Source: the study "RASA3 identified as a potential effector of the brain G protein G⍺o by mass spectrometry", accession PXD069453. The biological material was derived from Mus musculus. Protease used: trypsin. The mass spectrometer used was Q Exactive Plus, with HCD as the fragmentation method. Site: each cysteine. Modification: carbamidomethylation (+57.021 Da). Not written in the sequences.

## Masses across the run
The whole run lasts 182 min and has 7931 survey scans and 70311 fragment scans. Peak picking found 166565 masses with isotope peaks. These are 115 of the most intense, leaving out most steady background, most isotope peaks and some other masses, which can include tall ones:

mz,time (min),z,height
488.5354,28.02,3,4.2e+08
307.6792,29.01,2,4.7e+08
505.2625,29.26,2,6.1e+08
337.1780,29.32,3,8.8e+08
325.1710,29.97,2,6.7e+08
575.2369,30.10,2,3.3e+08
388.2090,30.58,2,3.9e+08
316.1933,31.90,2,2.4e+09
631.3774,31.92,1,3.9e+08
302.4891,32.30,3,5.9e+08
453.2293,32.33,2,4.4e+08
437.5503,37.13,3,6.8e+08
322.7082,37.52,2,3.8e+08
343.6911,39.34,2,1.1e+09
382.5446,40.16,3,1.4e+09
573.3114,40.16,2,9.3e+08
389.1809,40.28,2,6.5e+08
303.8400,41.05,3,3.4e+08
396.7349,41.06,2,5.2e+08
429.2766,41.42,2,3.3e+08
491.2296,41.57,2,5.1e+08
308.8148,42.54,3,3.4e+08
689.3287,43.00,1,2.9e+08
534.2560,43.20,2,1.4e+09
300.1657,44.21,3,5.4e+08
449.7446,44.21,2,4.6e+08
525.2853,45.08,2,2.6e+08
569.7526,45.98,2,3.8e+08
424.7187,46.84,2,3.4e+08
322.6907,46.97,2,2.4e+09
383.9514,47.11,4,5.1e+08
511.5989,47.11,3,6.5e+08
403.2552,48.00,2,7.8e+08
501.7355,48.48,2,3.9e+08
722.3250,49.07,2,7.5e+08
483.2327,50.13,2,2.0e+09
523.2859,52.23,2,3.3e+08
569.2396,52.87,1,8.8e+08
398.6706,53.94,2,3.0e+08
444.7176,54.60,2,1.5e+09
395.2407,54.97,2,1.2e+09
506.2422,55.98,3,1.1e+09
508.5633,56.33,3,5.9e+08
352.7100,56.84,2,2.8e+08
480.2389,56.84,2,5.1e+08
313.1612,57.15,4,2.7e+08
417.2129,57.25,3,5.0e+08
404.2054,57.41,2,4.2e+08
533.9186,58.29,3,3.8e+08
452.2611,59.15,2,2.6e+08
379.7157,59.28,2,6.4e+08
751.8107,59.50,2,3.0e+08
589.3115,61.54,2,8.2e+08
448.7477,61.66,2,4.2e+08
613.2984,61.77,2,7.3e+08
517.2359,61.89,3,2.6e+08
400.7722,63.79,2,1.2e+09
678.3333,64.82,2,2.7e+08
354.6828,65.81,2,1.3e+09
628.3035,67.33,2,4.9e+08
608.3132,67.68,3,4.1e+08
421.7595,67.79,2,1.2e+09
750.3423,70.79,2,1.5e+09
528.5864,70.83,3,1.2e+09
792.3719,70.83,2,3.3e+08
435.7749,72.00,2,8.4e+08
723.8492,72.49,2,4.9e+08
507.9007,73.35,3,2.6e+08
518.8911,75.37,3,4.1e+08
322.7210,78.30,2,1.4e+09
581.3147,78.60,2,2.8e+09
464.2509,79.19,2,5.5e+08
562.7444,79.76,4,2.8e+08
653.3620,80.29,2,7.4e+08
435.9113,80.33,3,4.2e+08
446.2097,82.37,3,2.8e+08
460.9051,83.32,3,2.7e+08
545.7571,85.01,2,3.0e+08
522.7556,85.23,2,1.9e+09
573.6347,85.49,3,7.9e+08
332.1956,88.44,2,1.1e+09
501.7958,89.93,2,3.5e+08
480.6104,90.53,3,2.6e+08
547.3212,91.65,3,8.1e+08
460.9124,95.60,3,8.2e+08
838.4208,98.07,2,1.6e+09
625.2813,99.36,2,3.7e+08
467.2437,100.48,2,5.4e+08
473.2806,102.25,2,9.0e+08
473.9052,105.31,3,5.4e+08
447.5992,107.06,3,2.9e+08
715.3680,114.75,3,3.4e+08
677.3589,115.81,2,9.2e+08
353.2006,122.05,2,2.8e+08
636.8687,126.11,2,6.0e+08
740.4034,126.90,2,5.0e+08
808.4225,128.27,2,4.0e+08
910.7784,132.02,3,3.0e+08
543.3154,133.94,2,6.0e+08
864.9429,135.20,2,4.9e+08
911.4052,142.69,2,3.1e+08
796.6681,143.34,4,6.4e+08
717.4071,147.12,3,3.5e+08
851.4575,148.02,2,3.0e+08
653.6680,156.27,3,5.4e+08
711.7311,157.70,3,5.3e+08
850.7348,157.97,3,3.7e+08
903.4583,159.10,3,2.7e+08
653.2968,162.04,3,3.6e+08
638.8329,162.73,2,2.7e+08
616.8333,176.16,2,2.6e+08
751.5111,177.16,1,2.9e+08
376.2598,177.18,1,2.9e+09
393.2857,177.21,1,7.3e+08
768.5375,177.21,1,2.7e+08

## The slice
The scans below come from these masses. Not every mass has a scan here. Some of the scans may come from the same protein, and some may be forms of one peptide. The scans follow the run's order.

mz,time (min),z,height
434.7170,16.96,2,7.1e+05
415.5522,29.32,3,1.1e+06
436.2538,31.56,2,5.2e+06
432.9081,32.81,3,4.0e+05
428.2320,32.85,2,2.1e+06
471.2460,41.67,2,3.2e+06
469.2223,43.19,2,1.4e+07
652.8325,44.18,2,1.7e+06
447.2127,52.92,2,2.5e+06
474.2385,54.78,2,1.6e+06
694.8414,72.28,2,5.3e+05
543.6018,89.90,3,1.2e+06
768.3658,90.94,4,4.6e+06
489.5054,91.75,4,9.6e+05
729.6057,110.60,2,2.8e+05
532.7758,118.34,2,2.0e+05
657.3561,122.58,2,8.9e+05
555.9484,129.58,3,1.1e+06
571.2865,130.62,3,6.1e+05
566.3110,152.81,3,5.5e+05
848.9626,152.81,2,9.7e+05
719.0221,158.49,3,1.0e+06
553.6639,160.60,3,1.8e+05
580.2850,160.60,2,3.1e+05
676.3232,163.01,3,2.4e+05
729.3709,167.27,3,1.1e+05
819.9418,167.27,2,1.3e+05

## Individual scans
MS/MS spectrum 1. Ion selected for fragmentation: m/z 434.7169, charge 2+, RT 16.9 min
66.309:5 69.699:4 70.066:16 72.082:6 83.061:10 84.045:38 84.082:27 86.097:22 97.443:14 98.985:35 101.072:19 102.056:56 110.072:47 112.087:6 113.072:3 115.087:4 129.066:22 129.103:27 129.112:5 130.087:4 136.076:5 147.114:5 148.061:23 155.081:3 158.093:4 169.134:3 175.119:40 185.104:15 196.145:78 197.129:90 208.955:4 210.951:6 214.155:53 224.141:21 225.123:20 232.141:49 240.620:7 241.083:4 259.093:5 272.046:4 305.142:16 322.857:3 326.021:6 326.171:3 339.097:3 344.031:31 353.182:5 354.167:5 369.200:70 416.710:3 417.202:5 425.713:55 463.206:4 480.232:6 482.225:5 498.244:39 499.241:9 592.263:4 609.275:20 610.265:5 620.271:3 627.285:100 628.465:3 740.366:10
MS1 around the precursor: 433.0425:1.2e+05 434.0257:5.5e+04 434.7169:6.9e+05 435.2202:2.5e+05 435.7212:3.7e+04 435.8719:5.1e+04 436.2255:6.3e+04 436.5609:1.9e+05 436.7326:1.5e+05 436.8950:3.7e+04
Annotation:
  175.12 y1
  232.14 y2
  369.20 y3
  498.24 y4
  627.29 y5
  740.37 y6
  158.09 y1-NH3
  480.23 y4-H2O
  240.62 y4-H2O++
  609.28 y5-H2O
  610.27 y5-NH3
  305.14 y5-H2O++
  224.14 b2-H2O
  225.12 b2-NH3
  353.18 b3-H2O
  354.17 b3-NH3
  482.23 b4-H2O
  620.27 b5-NH3
  101.07 a1
  214.16 a2
  425.71 p-H2O++
  241.08 internal EE-H2O
  259.09 internal EE
  84.05 imm. E-H2O
  86.10 imm. L/I
  102.06 imm. E
  110.07 imm. H
  112.09 imm. R-NH3
  129.11 imm. R
Best hit: QIEEHGR, 99%
Source protein: G protein-regulated inducer of neurite outgrowth 1 (Gprin1, Q3UNH4)

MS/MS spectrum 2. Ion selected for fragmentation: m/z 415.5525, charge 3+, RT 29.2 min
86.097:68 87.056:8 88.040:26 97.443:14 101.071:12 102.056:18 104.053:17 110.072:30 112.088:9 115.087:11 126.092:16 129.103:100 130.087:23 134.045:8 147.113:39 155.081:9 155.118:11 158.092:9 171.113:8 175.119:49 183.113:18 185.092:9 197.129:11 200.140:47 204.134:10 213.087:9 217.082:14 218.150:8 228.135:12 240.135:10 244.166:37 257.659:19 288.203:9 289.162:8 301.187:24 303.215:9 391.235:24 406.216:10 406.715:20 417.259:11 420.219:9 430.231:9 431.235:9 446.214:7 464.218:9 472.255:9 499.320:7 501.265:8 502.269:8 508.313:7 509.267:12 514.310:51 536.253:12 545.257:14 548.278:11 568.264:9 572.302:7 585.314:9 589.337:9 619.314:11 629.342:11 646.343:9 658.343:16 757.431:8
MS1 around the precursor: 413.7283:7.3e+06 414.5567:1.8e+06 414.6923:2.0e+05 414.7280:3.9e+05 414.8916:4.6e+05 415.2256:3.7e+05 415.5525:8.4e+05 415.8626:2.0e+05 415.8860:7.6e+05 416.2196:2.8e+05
Annotation:
  175.12 y1
  303.22 y2
  417.26 y3
  514.31 y4
  257.66 y4++
  629.34 y5
  757.43 y6
  509.27 y8++
  228.14 b2
  158.09 y1-NH3
  87.06 a1
  200.14 a2
  502.27 internal LMEK
  86.10 imm. L/I
  88.04 imm. D
  102.06 imm. E
  104.05 imm. M
  112.09 imm. R-NH3
Best hit: NLMEKDPNKR, 99%
Source protein: Calcium/calmodulin-dependent protein kinase type 1D (Camk1d, Q8BW96)

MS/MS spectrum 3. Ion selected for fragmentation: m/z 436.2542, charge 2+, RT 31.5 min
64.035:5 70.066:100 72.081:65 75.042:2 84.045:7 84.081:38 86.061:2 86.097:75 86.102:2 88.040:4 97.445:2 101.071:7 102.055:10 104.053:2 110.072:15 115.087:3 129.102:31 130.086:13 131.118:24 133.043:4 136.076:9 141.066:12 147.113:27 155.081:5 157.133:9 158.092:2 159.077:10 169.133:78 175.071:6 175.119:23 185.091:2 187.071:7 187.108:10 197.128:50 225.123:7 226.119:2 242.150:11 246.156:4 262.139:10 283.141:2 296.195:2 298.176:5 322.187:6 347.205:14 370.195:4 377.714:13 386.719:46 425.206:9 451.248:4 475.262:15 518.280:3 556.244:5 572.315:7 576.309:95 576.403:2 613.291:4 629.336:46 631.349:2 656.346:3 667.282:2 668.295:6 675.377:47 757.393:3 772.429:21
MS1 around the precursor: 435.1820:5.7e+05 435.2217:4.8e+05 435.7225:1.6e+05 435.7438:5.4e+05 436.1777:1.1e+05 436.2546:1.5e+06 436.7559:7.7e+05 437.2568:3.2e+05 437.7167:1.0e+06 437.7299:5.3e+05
Annotation:
  175.12 y1
  347.21 y3
  475.26 y4
  576.31 y5
  675.38 y6
  772.43 y7
  386.72 y7++
  197.13 b2
  296.20 b3
  158.09 y1-NH3
  377.71 y7-H2O++
  169.13 a2
  298.18 internal PVT
  70.07 imm. P
  72.08 imm. V
  84.05 imm. Q-NH3
  101.07 imm. Q
Best hit: VPVTQATR, 99%
Source protein: Protein transport protein Sec23A (Sec23a, Q01405)

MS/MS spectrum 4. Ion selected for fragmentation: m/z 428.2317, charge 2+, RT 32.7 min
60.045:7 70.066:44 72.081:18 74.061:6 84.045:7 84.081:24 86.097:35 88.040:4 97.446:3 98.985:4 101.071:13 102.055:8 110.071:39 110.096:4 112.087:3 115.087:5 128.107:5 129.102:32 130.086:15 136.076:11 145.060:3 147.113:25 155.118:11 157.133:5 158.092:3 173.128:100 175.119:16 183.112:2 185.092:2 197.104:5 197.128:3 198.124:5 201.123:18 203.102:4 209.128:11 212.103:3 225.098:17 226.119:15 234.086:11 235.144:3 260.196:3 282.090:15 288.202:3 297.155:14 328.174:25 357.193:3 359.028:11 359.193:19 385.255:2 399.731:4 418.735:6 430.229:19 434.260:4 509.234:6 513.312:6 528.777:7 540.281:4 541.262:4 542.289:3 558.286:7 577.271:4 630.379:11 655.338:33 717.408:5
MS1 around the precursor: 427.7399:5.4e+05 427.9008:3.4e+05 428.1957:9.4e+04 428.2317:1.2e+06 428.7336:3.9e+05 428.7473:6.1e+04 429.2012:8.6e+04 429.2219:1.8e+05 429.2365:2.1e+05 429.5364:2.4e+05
Annotation:
  147.11 y1
  359.19 y3
  430.23 y4
  558.29 y5
  655.34 y6
  328.17 y6++
  201.12 b2
  129.10 y1-H2O
  130.09 y1-NH3
  540.28 y5-H2O
  541.26 y5-NH3
  183.11 b2-H2O
  74.06 a1
  173.13 a2
  197.13 internal VP
  198.12 internal PQ-CO
  226.12 internal PQ
  297.16 internal PQA
  509.23 internal PQAPD
  70.07 imm. P
  72.08 imm. V
  84.05 imm. Q-NH3
  84.08 imm. K-NH3
  88.04 imm. D
  101.07 imm. Q
Best hit: TVPQAPDK, 99%
Source protein: G protein-regulated inducer of neurite outgrowth 1 (Gprin1, Q3UNH4)

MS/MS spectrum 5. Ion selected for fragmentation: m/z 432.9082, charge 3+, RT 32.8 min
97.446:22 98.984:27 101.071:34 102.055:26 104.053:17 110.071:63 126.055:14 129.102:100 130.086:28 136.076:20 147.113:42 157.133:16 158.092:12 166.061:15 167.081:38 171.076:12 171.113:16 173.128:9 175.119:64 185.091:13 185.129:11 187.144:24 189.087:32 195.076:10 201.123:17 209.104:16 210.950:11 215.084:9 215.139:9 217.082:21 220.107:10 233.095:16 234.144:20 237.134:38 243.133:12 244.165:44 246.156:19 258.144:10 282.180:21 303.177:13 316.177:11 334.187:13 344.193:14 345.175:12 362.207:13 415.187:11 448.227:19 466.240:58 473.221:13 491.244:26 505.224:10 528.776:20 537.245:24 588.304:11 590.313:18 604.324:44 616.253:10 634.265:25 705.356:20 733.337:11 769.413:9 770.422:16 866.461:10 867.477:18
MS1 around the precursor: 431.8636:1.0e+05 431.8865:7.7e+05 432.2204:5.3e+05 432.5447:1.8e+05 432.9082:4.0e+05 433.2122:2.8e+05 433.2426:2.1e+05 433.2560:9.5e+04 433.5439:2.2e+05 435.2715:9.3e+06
Annotation:
  147.11 y1
  244.17 y2
  604.32 y5
  705.36 y6
  129.10 y1-H2O
  130.09 y1-NH3
  101.07 imm. Q
  104.05 imm. M
  110.07 imm. H
Best hit: KVHQVTMTQPK, 90%
Source protein: CAP-Gly domain-containing linker protein 3 (Clip3, B9EHT4)

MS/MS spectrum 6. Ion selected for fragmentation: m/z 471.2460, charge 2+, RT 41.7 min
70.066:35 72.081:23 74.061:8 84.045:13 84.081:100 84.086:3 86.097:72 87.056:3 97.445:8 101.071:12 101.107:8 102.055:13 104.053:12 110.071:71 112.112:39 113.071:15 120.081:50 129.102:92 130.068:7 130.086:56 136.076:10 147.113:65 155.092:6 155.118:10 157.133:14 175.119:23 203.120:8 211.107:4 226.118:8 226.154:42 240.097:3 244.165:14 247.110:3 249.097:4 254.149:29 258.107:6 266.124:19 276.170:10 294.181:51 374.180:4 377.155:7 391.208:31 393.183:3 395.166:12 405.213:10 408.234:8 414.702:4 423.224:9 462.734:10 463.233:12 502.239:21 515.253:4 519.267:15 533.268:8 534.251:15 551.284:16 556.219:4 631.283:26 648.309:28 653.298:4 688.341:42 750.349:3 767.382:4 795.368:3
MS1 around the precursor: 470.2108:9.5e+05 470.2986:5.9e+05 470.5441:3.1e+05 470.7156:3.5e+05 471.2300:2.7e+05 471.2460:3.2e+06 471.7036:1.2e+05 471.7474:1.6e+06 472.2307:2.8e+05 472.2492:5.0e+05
Annotation:
  147.11 y1
  294.18 y2
  551.28 y4
  391.21 b3
  648.31 b5
  129.10 y1-H2O
  130.09 y1-NH3
  276.17 y2-H2O
  405.21 y3-NH3
  533.27 y4-H2O
  534.25 y4-NH3
  374.18 b3-NH3
  502.24 b4-H2O
  631.28 b5-NH3
  462.73 p-NH3++
  84.05 imm. E-H2O
  84.08 imm. K-NH3
  101.07 imm. Q
  101.11 imm. K
  102.06 imm. E
  120.08 imm. F
  463.23 p-NH3++ iso1
Best hit: FSREQFK, 55%; else FSRQEFK, 10%; else other, 35%
Source protein: Talin rod domain-containing protein 1 (Tlnrd1, Q9ERE8), if the peptide is right

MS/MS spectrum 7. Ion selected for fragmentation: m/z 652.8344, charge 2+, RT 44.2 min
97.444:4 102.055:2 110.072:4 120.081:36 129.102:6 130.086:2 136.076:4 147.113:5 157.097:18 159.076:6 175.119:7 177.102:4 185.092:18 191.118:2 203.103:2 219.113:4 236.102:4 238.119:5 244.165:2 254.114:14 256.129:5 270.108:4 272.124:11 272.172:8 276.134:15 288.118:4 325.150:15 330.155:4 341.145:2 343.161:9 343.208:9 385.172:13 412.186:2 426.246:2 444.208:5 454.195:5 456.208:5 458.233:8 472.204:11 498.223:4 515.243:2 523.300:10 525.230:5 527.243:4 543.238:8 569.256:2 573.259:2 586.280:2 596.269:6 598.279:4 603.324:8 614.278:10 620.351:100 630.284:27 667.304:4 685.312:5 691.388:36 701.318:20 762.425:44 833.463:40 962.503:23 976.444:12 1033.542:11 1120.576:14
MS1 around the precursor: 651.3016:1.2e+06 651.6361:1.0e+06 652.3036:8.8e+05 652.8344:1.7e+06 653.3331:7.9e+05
Annotation:
  175.12 y1
  272.17 y2
  426.25 y4
  523.30 y5
  620.35 y6
  691.39 y7
  762.43 y8
  833.46 y9
  962.50 y10
  1033.54 y11
  1120.58 y12
  185.09 b2
  272.12 b3
  343.16 b4
  472.20 b5
  543.24 b6
  614.28 b7
  685.31 b8
  603.32 y6-NH3
  254.11 b3-H2O
  325.15 b4-H2O
  454.20 b5-H2O
  525.23 b6-H2O
  596.27 b7-H2O
  667.30 b8-H2O
  157.10 a2
  444.21 a5
  515.24 a6
  586.28 a7
  159.08 internal SA
  238.12 internal PSA-H2O
  256.13 internal PSA
  270.11 internal SAE-H2O
  288.12 internal SAE
  385.17 internal PSAE
  456.21 internal PSAEA
  527.24 internal PSAEAA
  102.06 imm. E
Best hit: SPSAEAAAPPPGPR, 99%
Source protein: G protein-regulated inducer of neurite outgrowth 1 (Gprin1, Q3UNH4)

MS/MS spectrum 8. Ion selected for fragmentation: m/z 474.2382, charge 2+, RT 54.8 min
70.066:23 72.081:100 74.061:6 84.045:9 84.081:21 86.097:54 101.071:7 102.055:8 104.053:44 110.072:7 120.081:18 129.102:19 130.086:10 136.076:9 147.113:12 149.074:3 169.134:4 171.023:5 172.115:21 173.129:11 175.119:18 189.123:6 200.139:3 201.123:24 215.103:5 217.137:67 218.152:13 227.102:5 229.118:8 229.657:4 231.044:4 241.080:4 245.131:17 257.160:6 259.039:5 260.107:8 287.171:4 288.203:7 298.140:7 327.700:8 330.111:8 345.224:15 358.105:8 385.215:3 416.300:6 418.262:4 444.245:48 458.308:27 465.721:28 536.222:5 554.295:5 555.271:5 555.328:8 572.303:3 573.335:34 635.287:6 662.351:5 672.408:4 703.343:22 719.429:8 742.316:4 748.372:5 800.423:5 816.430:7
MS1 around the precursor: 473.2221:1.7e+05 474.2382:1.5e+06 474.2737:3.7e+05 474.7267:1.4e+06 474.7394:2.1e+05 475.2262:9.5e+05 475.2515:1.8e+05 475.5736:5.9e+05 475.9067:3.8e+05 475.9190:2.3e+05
Annotation:
  147.11 y1
  218.15 y2
  444.25 y4
  572.30 y5
  703.34 y6
  816.43 y7
  245.13 b2
  129.10 y1-H2O
  130.09 y1-NH3
  200.14 y2-H2O
  201.12 y2-NH3
  554.30 y5-H2O
  555.27 y5-NH3
  217.14 a2
  465.72 p-NH3++
  227.10 internal PE
  260.11 internal MQ
  298.14 internal PEA
  70.07 imm. P
  84.05 imm. E-H2O
  84.08 imm. K-NH3
  86.10 imm. L/I
  101.07 imm. Q
  102.06 imm. E
  104.05 imm. M
Best hit: MLMQPEAK, 99%
Source protein: LanC-like protein 2 (Lancl2, Q9JJK2)

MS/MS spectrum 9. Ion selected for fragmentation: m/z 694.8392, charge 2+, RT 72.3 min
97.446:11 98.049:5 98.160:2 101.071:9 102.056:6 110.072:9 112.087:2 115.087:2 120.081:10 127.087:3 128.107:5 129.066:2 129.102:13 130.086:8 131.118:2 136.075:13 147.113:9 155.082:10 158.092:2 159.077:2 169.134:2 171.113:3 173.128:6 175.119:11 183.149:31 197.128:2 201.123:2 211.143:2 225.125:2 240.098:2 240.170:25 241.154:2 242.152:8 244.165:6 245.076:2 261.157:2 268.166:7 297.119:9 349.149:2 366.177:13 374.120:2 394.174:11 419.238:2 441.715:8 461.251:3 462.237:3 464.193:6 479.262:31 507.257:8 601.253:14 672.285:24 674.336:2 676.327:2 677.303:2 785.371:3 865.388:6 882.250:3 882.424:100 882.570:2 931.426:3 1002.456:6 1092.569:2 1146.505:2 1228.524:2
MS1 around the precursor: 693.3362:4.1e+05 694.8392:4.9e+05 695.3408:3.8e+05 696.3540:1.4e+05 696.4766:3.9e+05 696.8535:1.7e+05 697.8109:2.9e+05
Annotation:
  175.12 y1
  464.19 y3
  601.25 y4
  672.29 y5
  785.37 y6
  882.42 y7
  441.72 y7++
  1092.57 y9
  240.10 b2
  297.12 b3
  394.17 b4
  507.26 b5
  158.09 y1-NH3
  366.18 a4
  479.26 a5
  127.09 internal GP-CO
  155.08 internal GP
  183.15 internal PI-CO
  211.14 internal PI
  268.17 internal GPI
  419.24 internal PIAH
  101.07 imm. Q
  102.06 imm. E
  110.07 imm. H
  112.09 imm. R-NH3
Best hit: (pyro)-QQGPIPIAHCER, 99%
Source protein: Protein shisa-6 (Shisa6, Q3UH99)

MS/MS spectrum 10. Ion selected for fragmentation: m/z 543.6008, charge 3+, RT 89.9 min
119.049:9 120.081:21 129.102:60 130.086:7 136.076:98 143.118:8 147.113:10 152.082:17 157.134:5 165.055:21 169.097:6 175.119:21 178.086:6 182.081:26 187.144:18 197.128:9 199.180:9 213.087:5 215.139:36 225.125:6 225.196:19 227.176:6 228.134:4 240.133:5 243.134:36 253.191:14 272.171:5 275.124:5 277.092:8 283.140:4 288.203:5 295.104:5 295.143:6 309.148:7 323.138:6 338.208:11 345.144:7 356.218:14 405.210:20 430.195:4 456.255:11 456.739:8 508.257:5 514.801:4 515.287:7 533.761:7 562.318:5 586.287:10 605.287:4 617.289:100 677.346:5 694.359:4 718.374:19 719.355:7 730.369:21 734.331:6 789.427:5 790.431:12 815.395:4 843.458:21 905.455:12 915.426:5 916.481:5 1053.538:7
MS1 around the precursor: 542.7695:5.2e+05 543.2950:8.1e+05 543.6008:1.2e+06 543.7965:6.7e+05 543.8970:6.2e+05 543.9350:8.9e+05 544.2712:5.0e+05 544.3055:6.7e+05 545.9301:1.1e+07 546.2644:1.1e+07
Annotation:
  182.08 y1
  345.14 y2
  586.29 y5
  605.29 y12++
  456.74 b9++
  240.13 b2-NH3
  120.08 b2-H2O++
  228.13 internal VGA
  405.21 internal AGIY
  136.08 imm. Y
Best hit: KQYVGAAHGMAGIYY, 90%
Source protein: LanC-like protein 2 (Lancl2, Q9JJK2)

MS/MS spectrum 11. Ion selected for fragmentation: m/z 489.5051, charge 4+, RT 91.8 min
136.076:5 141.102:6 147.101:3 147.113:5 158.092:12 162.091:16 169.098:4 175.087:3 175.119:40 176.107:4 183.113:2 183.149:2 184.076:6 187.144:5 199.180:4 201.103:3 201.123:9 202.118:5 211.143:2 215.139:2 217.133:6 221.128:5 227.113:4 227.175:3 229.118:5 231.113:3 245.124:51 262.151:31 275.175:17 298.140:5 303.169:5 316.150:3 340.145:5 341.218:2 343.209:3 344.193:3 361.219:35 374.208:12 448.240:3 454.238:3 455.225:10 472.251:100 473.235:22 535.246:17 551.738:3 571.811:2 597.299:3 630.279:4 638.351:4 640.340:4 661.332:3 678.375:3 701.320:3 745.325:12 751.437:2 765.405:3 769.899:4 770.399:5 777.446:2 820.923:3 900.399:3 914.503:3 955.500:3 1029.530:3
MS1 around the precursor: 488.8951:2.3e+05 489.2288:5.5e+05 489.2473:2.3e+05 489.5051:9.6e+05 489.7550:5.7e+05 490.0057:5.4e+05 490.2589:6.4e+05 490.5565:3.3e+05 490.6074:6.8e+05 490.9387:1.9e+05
Annotation:
  147.11 y1
  678.38 y5
  777.45 y6
  914.50 y7
  1029.53 y8
  571.81 y9++
  640.34 y10++
  769.90 y13++
  169.10 b2
  141.10 a2
  770.40 y13++ iso1
Best hit: APFTSATHLDHVRPMFK, 90%
Source protein: Brefeldin A-inhibited guanine nucleotide-exchange protein 2 (Arfgef2, A2A5R2)

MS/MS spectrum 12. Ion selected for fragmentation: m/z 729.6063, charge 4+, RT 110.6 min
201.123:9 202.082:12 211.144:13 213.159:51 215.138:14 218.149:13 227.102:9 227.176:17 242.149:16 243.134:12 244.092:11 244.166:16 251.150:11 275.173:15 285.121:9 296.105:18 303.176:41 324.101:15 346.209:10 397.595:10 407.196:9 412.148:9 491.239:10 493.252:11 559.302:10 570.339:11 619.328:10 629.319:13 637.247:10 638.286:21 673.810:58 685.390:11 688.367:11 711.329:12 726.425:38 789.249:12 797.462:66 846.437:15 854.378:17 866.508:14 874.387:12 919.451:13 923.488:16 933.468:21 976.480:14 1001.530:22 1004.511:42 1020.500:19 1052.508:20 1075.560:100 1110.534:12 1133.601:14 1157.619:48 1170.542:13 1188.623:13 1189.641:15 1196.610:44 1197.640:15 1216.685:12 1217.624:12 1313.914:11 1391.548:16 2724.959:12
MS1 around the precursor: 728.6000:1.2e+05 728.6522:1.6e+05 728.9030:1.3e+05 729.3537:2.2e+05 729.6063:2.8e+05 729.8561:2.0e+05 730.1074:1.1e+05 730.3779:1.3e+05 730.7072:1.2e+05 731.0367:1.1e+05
Annotation:
  218.15 y2
  346.21 y4
  619.33 y6
  846.44 y8
  933.47 y9
  1004.51 y10
  1075.56 y11
  1188.62 y12
  201.12 y2-NH3
Best hit: VVNSTCSDFNHGSALHIAASNLCLGAAK as its M+1 isotope, 85%; else other, 15%
Source protein: CAP-Gly domain-containing linker protein 3 (Clip3, B9EHT4)

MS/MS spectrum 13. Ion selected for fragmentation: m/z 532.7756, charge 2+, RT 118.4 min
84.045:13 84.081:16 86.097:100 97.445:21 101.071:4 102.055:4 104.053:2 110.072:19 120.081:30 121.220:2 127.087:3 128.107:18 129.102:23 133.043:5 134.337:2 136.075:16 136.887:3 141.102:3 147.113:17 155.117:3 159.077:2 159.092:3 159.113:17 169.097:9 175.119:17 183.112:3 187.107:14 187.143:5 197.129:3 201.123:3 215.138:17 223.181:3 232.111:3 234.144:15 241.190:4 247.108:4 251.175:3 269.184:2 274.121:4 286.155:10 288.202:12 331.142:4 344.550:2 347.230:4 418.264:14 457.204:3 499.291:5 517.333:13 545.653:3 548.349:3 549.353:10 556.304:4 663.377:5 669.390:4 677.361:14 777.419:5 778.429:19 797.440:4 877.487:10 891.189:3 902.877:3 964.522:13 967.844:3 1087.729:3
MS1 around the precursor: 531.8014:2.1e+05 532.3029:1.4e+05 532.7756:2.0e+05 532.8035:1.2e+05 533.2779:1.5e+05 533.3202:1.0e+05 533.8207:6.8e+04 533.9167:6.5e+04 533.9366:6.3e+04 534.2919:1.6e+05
Annotation:
  147.11 y1
  234.14 y2
  347.23 y3
  418.26 y4
  517.33 y5
  677.36 y6
  129.10 y1-H2O
  201.12 y4-NH3++
  84.05 a1
  247.11 a2
  331.14 internal CVA
  84.08 imm. K-NH3
  86.10 imm. L/I
  101.07 imm. Q
  133.04 imm. C(cam)
  136.08 imm. Y
Best hit: (pyro)-QYLCVALSK, 99%
Source protein: Brefeldin A-inhibited guanine nucleotide-exchange protein 2 (Arfgef2, A2A5R2) (or a close relative)

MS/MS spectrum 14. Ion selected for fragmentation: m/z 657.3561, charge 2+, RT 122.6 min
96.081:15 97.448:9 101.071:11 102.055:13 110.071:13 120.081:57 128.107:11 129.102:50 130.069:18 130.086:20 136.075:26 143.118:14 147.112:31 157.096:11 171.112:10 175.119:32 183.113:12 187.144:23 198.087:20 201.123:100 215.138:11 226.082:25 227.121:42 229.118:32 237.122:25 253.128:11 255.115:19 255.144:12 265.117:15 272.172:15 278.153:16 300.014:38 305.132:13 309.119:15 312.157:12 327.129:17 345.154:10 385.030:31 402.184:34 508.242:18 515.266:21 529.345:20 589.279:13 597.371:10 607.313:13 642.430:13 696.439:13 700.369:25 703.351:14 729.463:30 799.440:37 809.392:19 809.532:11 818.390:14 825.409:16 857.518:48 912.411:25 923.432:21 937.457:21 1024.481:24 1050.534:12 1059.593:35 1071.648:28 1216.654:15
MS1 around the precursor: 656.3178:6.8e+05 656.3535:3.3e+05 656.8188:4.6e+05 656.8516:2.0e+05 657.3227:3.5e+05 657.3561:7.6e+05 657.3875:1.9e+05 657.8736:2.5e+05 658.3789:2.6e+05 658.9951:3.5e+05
Annotation:
  175.12 y1
  272.17 y2
  700.37 y6
  799.44 y7
  1059.59 y9
  255.12 b2
  402.18 b3
  515.27 b4
  255.14 y2-NH3
  96.08 a1
  227.12 a2
  120.08 imm. F
Best hit: (+26)-PMFIVNTNVPR, 75%; else other, 25%
Source protein: Macrophage migration inhibitory factor (Mif, P34884), if the peptide is right

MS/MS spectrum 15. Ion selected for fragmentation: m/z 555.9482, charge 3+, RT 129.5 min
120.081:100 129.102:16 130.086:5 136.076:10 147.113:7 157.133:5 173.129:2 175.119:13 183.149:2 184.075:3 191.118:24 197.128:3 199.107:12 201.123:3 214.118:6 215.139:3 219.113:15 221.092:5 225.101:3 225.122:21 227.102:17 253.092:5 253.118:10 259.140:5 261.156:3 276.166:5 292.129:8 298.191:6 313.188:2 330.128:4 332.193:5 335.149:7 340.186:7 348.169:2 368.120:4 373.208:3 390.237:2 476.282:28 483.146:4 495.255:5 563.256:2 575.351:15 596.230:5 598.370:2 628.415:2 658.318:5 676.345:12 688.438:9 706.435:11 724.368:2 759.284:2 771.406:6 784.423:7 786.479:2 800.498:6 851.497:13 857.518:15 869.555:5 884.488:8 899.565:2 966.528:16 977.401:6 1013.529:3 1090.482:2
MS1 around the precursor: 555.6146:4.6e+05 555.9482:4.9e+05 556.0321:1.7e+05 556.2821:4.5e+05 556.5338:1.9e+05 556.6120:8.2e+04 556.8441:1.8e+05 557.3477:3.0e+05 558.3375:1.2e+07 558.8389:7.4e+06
Annotation: -
Best hit: no confident match

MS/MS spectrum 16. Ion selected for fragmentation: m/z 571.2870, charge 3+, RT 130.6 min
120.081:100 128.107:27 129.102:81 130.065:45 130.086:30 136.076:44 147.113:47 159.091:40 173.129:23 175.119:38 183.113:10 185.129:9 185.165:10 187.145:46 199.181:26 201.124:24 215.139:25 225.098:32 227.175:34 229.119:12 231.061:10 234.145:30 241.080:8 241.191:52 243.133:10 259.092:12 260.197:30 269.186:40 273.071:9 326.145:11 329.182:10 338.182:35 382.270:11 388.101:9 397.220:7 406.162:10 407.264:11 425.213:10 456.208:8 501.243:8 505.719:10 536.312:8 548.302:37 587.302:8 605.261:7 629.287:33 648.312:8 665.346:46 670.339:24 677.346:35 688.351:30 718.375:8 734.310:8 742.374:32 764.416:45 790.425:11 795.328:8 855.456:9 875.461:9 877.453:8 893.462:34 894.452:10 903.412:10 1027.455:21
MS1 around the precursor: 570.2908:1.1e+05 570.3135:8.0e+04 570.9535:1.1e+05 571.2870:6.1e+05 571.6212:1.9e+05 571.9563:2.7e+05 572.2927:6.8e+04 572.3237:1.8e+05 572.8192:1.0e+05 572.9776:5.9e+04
Annotation:
  147.11 y1
  260.20 y2
  407.26 y3
  536.31 y4
  665.35 y5
  764.42 y6
  893.46 y7
  215.14 b2
  587.30 b5
  688.35 b6
  129.10 y1-H2O
  130.09 y1-NH3
  670.34 b6-H2O
  187.15 a2
  406.16 internal EEF
  120.08 imm. F
Best hit: TLKEDTMEVEEFLK, 99%
Source protein: a variant or close relative of Tyrosine-protein kinase ABL2 (Abl2, Q4JIM5)

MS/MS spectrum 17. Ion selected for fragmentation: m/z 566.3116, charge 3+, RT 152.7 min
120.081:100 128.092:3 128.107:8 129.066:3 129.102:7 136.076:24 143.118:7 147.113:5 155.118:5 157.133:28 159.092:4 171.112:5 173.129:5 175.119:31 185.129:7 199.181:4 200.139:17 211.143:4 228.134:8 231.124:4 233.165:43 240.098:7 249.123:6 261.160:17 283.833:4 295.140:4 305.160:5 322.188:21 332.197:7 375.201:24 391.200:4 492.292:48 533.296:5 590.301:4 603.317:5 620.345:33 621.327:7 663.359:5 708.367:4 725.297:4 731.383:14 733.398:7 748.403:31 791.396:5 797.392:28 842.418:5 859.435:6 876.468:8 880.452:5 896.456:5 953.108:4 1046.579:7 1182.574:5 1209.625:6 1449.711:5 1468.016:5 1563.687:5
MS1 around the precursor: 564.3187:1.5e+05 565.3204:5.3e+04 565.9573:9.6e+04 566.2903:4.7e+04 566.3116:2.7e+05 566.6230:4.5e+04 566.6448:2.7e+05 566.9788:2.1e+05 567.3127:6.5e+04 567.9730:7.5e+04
Annotation:
  175.12 y1
  322.19 y2
  492.29 y4
  620.35 y5
  748.40 y6
  876.47 y7
  1046.58 y9
  1209.63 y10
  261.16 b2
  375.20 b3
  708.37 b6
  305.16 y2-NH3
  603.32 y5-NH3
  731.38 y6-NH3
  859.44 y7-NH3
  233.17 a2
  143.12 internal GL-CO
  171.11 internal GL
  200.14 internal IN-CO
  228.13 internal IN
  391.20 internal NLY
  120.08 imm. F
  136.08 imm. Y
Best hit: FINLYGLQQQGIFR, 99%
Source protein: SLIT-ROBO Rho GTPase-activating protein 3 (Srgap3, Q812A2)

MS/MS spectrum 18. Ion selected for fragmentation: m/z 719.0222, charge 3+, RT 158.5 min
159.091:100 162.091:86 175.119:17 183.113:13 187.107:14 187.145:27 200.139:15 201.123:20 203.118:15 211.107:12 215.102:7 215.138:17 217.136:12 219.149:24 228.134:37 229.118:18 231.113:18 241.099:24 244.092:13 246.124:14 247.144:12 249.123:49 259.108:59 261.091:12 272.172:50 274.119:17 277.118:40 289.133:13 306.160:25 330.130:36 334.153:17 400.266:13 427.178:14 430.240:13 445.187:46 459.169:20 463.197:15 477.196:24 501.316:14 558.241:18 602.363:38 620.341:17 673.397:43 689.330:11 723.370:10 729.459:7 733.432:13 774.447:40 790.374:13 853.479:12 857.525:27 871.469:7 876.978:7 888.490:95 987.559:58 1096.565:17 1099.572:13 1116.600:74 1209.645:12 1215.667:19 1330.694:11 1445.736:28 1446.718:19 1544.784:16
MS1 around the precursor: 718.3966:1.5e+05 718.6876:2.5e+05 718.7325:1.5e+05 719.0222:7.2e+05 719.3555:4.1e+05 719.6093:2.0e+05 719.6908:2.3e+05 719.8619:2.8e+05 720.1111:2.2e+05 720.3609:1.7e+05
Annotation:
  620.34 y6
  733.43 y7
  200.14 b2
  689.33 b6
  790.37 b7
  187.11 y2-NH3
  183.11 b2-NH3
  558.24 b5-H2O
Best hit: KADCTITMADSDLLALMTGK, 90%
Source protein: Sterol carrier protein 2 (Scp2, P32020)

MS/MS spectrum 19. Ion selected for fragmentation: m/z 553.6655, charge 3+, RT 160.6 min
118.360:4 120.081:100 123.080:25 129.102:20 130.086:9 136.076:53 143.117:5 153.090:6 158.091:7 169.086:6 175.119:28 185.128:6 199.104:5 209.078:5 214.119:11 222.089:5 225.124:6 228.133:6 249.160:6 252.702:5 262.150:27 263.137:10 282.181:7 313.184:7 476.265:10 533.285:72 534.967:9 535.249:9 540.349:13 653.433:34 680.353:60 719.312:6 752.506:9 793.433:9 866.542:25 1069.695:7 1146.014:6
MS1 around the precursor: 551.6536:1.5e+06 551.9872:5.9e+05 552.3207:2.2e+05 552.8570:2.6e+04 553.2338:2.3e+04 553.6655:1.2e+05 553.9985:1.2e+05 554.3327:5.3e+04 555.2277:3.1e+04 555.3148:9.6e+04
Annotation:
  175.12 y1
  476.27 y4
  533.29 y5
  680.35 y6
  793.43 y7
  540.35 b5
  653.43 b6
  752.51 b7
  866.54 b8
  158.09 y1-NH3
  185.13 internal AI
  214.12 internal VN
  228.13 internal VQ
  313.18 internal QAI
  120.08 imm. F
Best hit: KVQAILVNIFGGIMR, 99%
Source protein: Succinate--CoA ligase [ADP-forming] subunit beta, mitochondrial (Sucla2, Q9Z2I9)

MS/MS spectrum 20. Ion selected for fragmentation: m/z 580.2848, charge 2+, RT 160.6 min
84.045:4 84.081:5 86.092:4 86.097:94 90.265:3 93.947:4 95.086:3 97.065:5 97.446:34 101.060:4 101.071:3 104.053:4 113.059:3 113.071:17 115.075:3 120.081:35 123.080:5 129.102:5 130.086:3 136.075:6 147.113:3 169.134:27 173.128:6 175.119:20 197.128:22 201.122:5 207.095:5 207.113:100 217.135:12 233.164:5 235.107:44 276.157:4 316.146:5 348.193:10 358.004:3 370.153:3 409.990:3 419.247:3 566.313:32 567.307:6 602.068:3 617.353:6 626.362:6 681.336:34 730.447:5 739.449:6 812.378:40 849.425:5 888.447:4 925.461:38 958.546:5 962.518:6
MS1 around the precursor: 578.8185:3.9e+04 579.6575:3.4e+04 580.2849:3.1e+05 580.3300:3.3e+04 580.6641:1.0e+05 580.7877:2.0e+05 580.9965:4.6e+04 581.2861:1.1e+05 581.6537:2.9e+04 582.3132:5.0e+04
Annotation:
  175.12 y1
  419.25 y3
  566.31 y4
  681.34 y5
  812.38 y6
  925.46 y7
  235.11 b2
  348.19 b3
  207.11 a2
  86.10 imm. L/I
  104.05 imm. M
  120.08 imm. F
Best hit: SFLMDFMLR, 99%
Source protein: Atlastin-1 (Atl1, Q8BH66)

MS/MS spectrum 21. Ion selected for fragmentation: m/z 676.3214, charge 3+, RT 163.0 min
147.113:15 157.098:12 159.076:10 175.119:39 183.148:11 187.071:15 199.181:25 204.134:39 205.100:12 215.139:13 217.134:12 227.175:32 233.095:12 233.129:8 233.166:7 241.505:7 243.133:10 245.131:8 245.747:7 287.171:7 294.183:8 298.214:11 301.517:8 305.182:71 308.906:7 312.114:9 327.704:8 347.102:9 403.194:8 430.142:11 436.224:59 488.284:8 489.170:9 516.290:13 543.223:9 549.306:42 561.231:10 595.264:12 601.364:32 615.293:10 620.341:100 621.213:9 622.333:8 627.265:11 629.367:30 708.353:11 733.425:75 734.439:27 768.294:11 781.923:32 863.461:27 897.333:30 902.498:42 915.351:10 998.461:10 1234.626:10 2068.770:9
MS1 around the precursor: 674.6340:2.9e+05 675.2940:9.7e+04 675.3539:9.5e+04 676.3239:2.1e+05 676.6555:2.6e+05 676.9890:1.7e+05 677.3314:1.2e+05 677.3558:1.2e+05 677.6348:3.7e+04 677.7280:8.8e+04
Against scan 18, this peptide measures about 128.10 Da lighter. Shared peaks include scan 18's y6 and y7. Moved by the same mass: scan 18's b6 to 561.23 (b5 here).
Annotation:
  147.11 y1
  204.13 y2
  305.18 y3
  436.22 y4
  549.31 y5
  620.34 y6
  733.43 y7
  1234.63 y12
  187.07 b2
  347.10 b3
  561.23 b5
  287.17 y3-H2O
  430.14 b4-H2O
  543.22 b5-H2O
  159.08 a2
  199.18 internal LL-CO
  205.10 internal TM-CO
  215.14 internal TI
  217.13 internal LM-CO
  227.18 internal LL
  233.10 internal TM
  245.13 internal LM
  298.21 internal LLA
Best hit: ADCTITMADSDLLALMTGK, 99%
Source protein: Sterol carrier protein 2 (Scp2, P32020)

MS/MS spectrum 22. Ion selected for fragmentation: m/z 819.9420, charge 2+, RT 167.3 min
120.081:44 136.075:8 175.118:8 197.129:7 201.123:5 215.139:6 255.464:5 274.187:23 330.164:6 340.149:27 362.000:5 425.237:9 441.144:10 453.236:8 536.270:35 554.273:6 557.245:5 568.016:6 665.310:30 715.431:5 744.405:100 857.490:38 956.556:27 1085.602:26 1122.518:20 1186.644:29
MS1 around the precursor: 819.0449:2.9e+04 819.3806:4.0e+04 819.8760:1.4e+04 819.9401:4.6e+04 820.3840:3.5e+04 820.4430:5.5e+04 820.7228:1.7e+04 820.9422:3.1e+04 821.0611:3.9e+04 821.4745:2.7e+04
Annotation:
  175.12 y1
  274.19 y2
  744.41 y6
  857.49 y7
  956.56 y8
  1085.60 y9
  1186.64 y10
  340.15 b3
  453.24 b4
  536.27 b5-H2O
  665.31 b6-H2O
  425.24 a4
  197.13 internal LT-H2O
  215.14 internal LT
  330.16 internal TEV
Best hit: (pyro)-QEVLTEVIPMLEVR, 99%
Source protein: Syntaxin-binding protein 5 (Stxbp5, Q8K400)

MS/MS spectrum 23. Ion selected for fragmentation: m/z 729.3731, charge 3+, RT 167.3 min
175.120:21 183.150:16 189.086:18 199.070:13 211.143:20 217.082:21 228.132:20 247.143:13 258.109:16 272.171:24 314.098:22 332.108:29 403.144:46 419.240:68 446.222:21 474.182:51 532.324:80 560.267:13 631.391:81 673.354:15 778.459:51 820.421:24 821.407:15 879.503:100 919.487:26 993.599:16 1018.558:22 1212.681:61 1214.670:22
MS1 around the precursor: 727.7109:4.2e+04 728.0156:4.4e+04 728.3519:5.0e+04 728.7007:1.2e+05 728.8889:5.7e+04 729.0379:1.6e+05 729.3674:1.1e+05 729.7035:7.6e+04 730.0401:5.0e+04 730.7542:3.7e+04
Annotation: -
Best hit: no peptide assigned

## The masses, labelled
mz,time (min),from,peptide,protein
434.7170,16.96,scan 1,QIEEHGR,Gprin1
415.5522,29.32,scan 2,NLMEKDPNKR,Camk1d
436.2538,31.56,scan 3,VPVTQATR,Sec23a
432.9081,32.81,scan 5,KVHQVTMTQPK,Clip3
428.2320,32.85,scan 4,TVPQAPDK,Gprin1
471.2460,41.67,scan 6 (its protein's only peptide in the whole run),FSREQFK (uncertain),"Tlnrd1, if the peptide is right (rests on one peptide)"
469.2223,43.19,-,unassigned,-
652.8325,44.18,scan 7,SPSAEAAAPPPGPR,Gprin1
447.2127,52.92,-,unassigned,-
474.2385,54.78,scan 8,MLMQPEAK,Lancl2
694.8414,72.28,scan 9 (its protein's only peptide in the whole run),(pyro)-QQGPIPIAHCER,Shisa6 (rests on one peptide)
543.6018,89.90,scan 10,KQYVGAAHGMAGIYY,Lancl2
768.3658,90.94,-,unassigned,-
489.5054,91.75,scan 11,APFTSATHLDHVRPMFK,Arfgef2
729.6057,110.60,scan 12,VVNSTCSDFNHGSALHIAASNLCLGAAK as its M+1 isotope,Clip3
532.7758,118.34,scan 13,(pyro)-QYLCVALSK,Arfgef2 (or a close relative)
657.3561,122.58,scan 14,(+26)-PMFIVNTNVPR (uncertain),"Mif, if the peptide is right"
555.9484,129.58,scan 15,unassigned,-
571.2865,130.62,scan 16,TLKEDTMEVEEFLK,a variant or close relative of Abl2
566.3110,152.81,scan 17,FINLYGLQQQGIFR,Srgap3
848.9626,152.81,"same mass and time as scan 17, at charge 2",FINLYGLQQQGIFR,Srgap3
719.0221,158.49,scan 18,KADCTITMADSDLLALMTGK,Scp2
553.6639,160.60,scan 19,KVQAILVNIFGGIMR,Sucla2
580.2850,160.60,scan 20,SFLMDFMLR,Atl1
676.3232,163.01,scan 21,ADCTITMADSDLLALMTGK,Scp2
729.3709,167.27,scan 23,unassigned,-
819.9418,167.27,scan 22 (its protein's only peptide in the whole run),(pyro)-QEVLTEVIPMLEVR,Stxbp5 (rests on one peptide)

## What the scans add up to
- Scans 1, 4 and 7: 3 peptides of G protein-regulated inducer of neurite outgrowth 1 (Gprin1, Q3UNH4). These scans cover residues 634-641, 691-704 and 867-873 of its 932 residues.
- Scans 5 and 12: 2 peptides of CAP-Gly domain-containing linker protein 3 (Clip3, B9EHT4). These scans cover residues 188-215 and 500-510 of its 547 residues.
- Scans 8 and 10: 2 peptides of LanC-like protein 2 (Lancl2, Q9JJK2). These scans cover residues 257-279 of its 450 residues.
- Scans 11 and 13: 2 peptides of Brefeldin A-inhibited guanine nucleotide-exchange protein 2 (Arfgef2, A2A5R2). These scans cover residues 441-449 and 886-902 of its 1792 residues. 1 of the peptides could also come from a close relative.
- Scans 18 and 21: 2 peptides of Sterol carrier protein 2 (Scp2, P32020). These scans cover residues 492-511 of its 547 residues.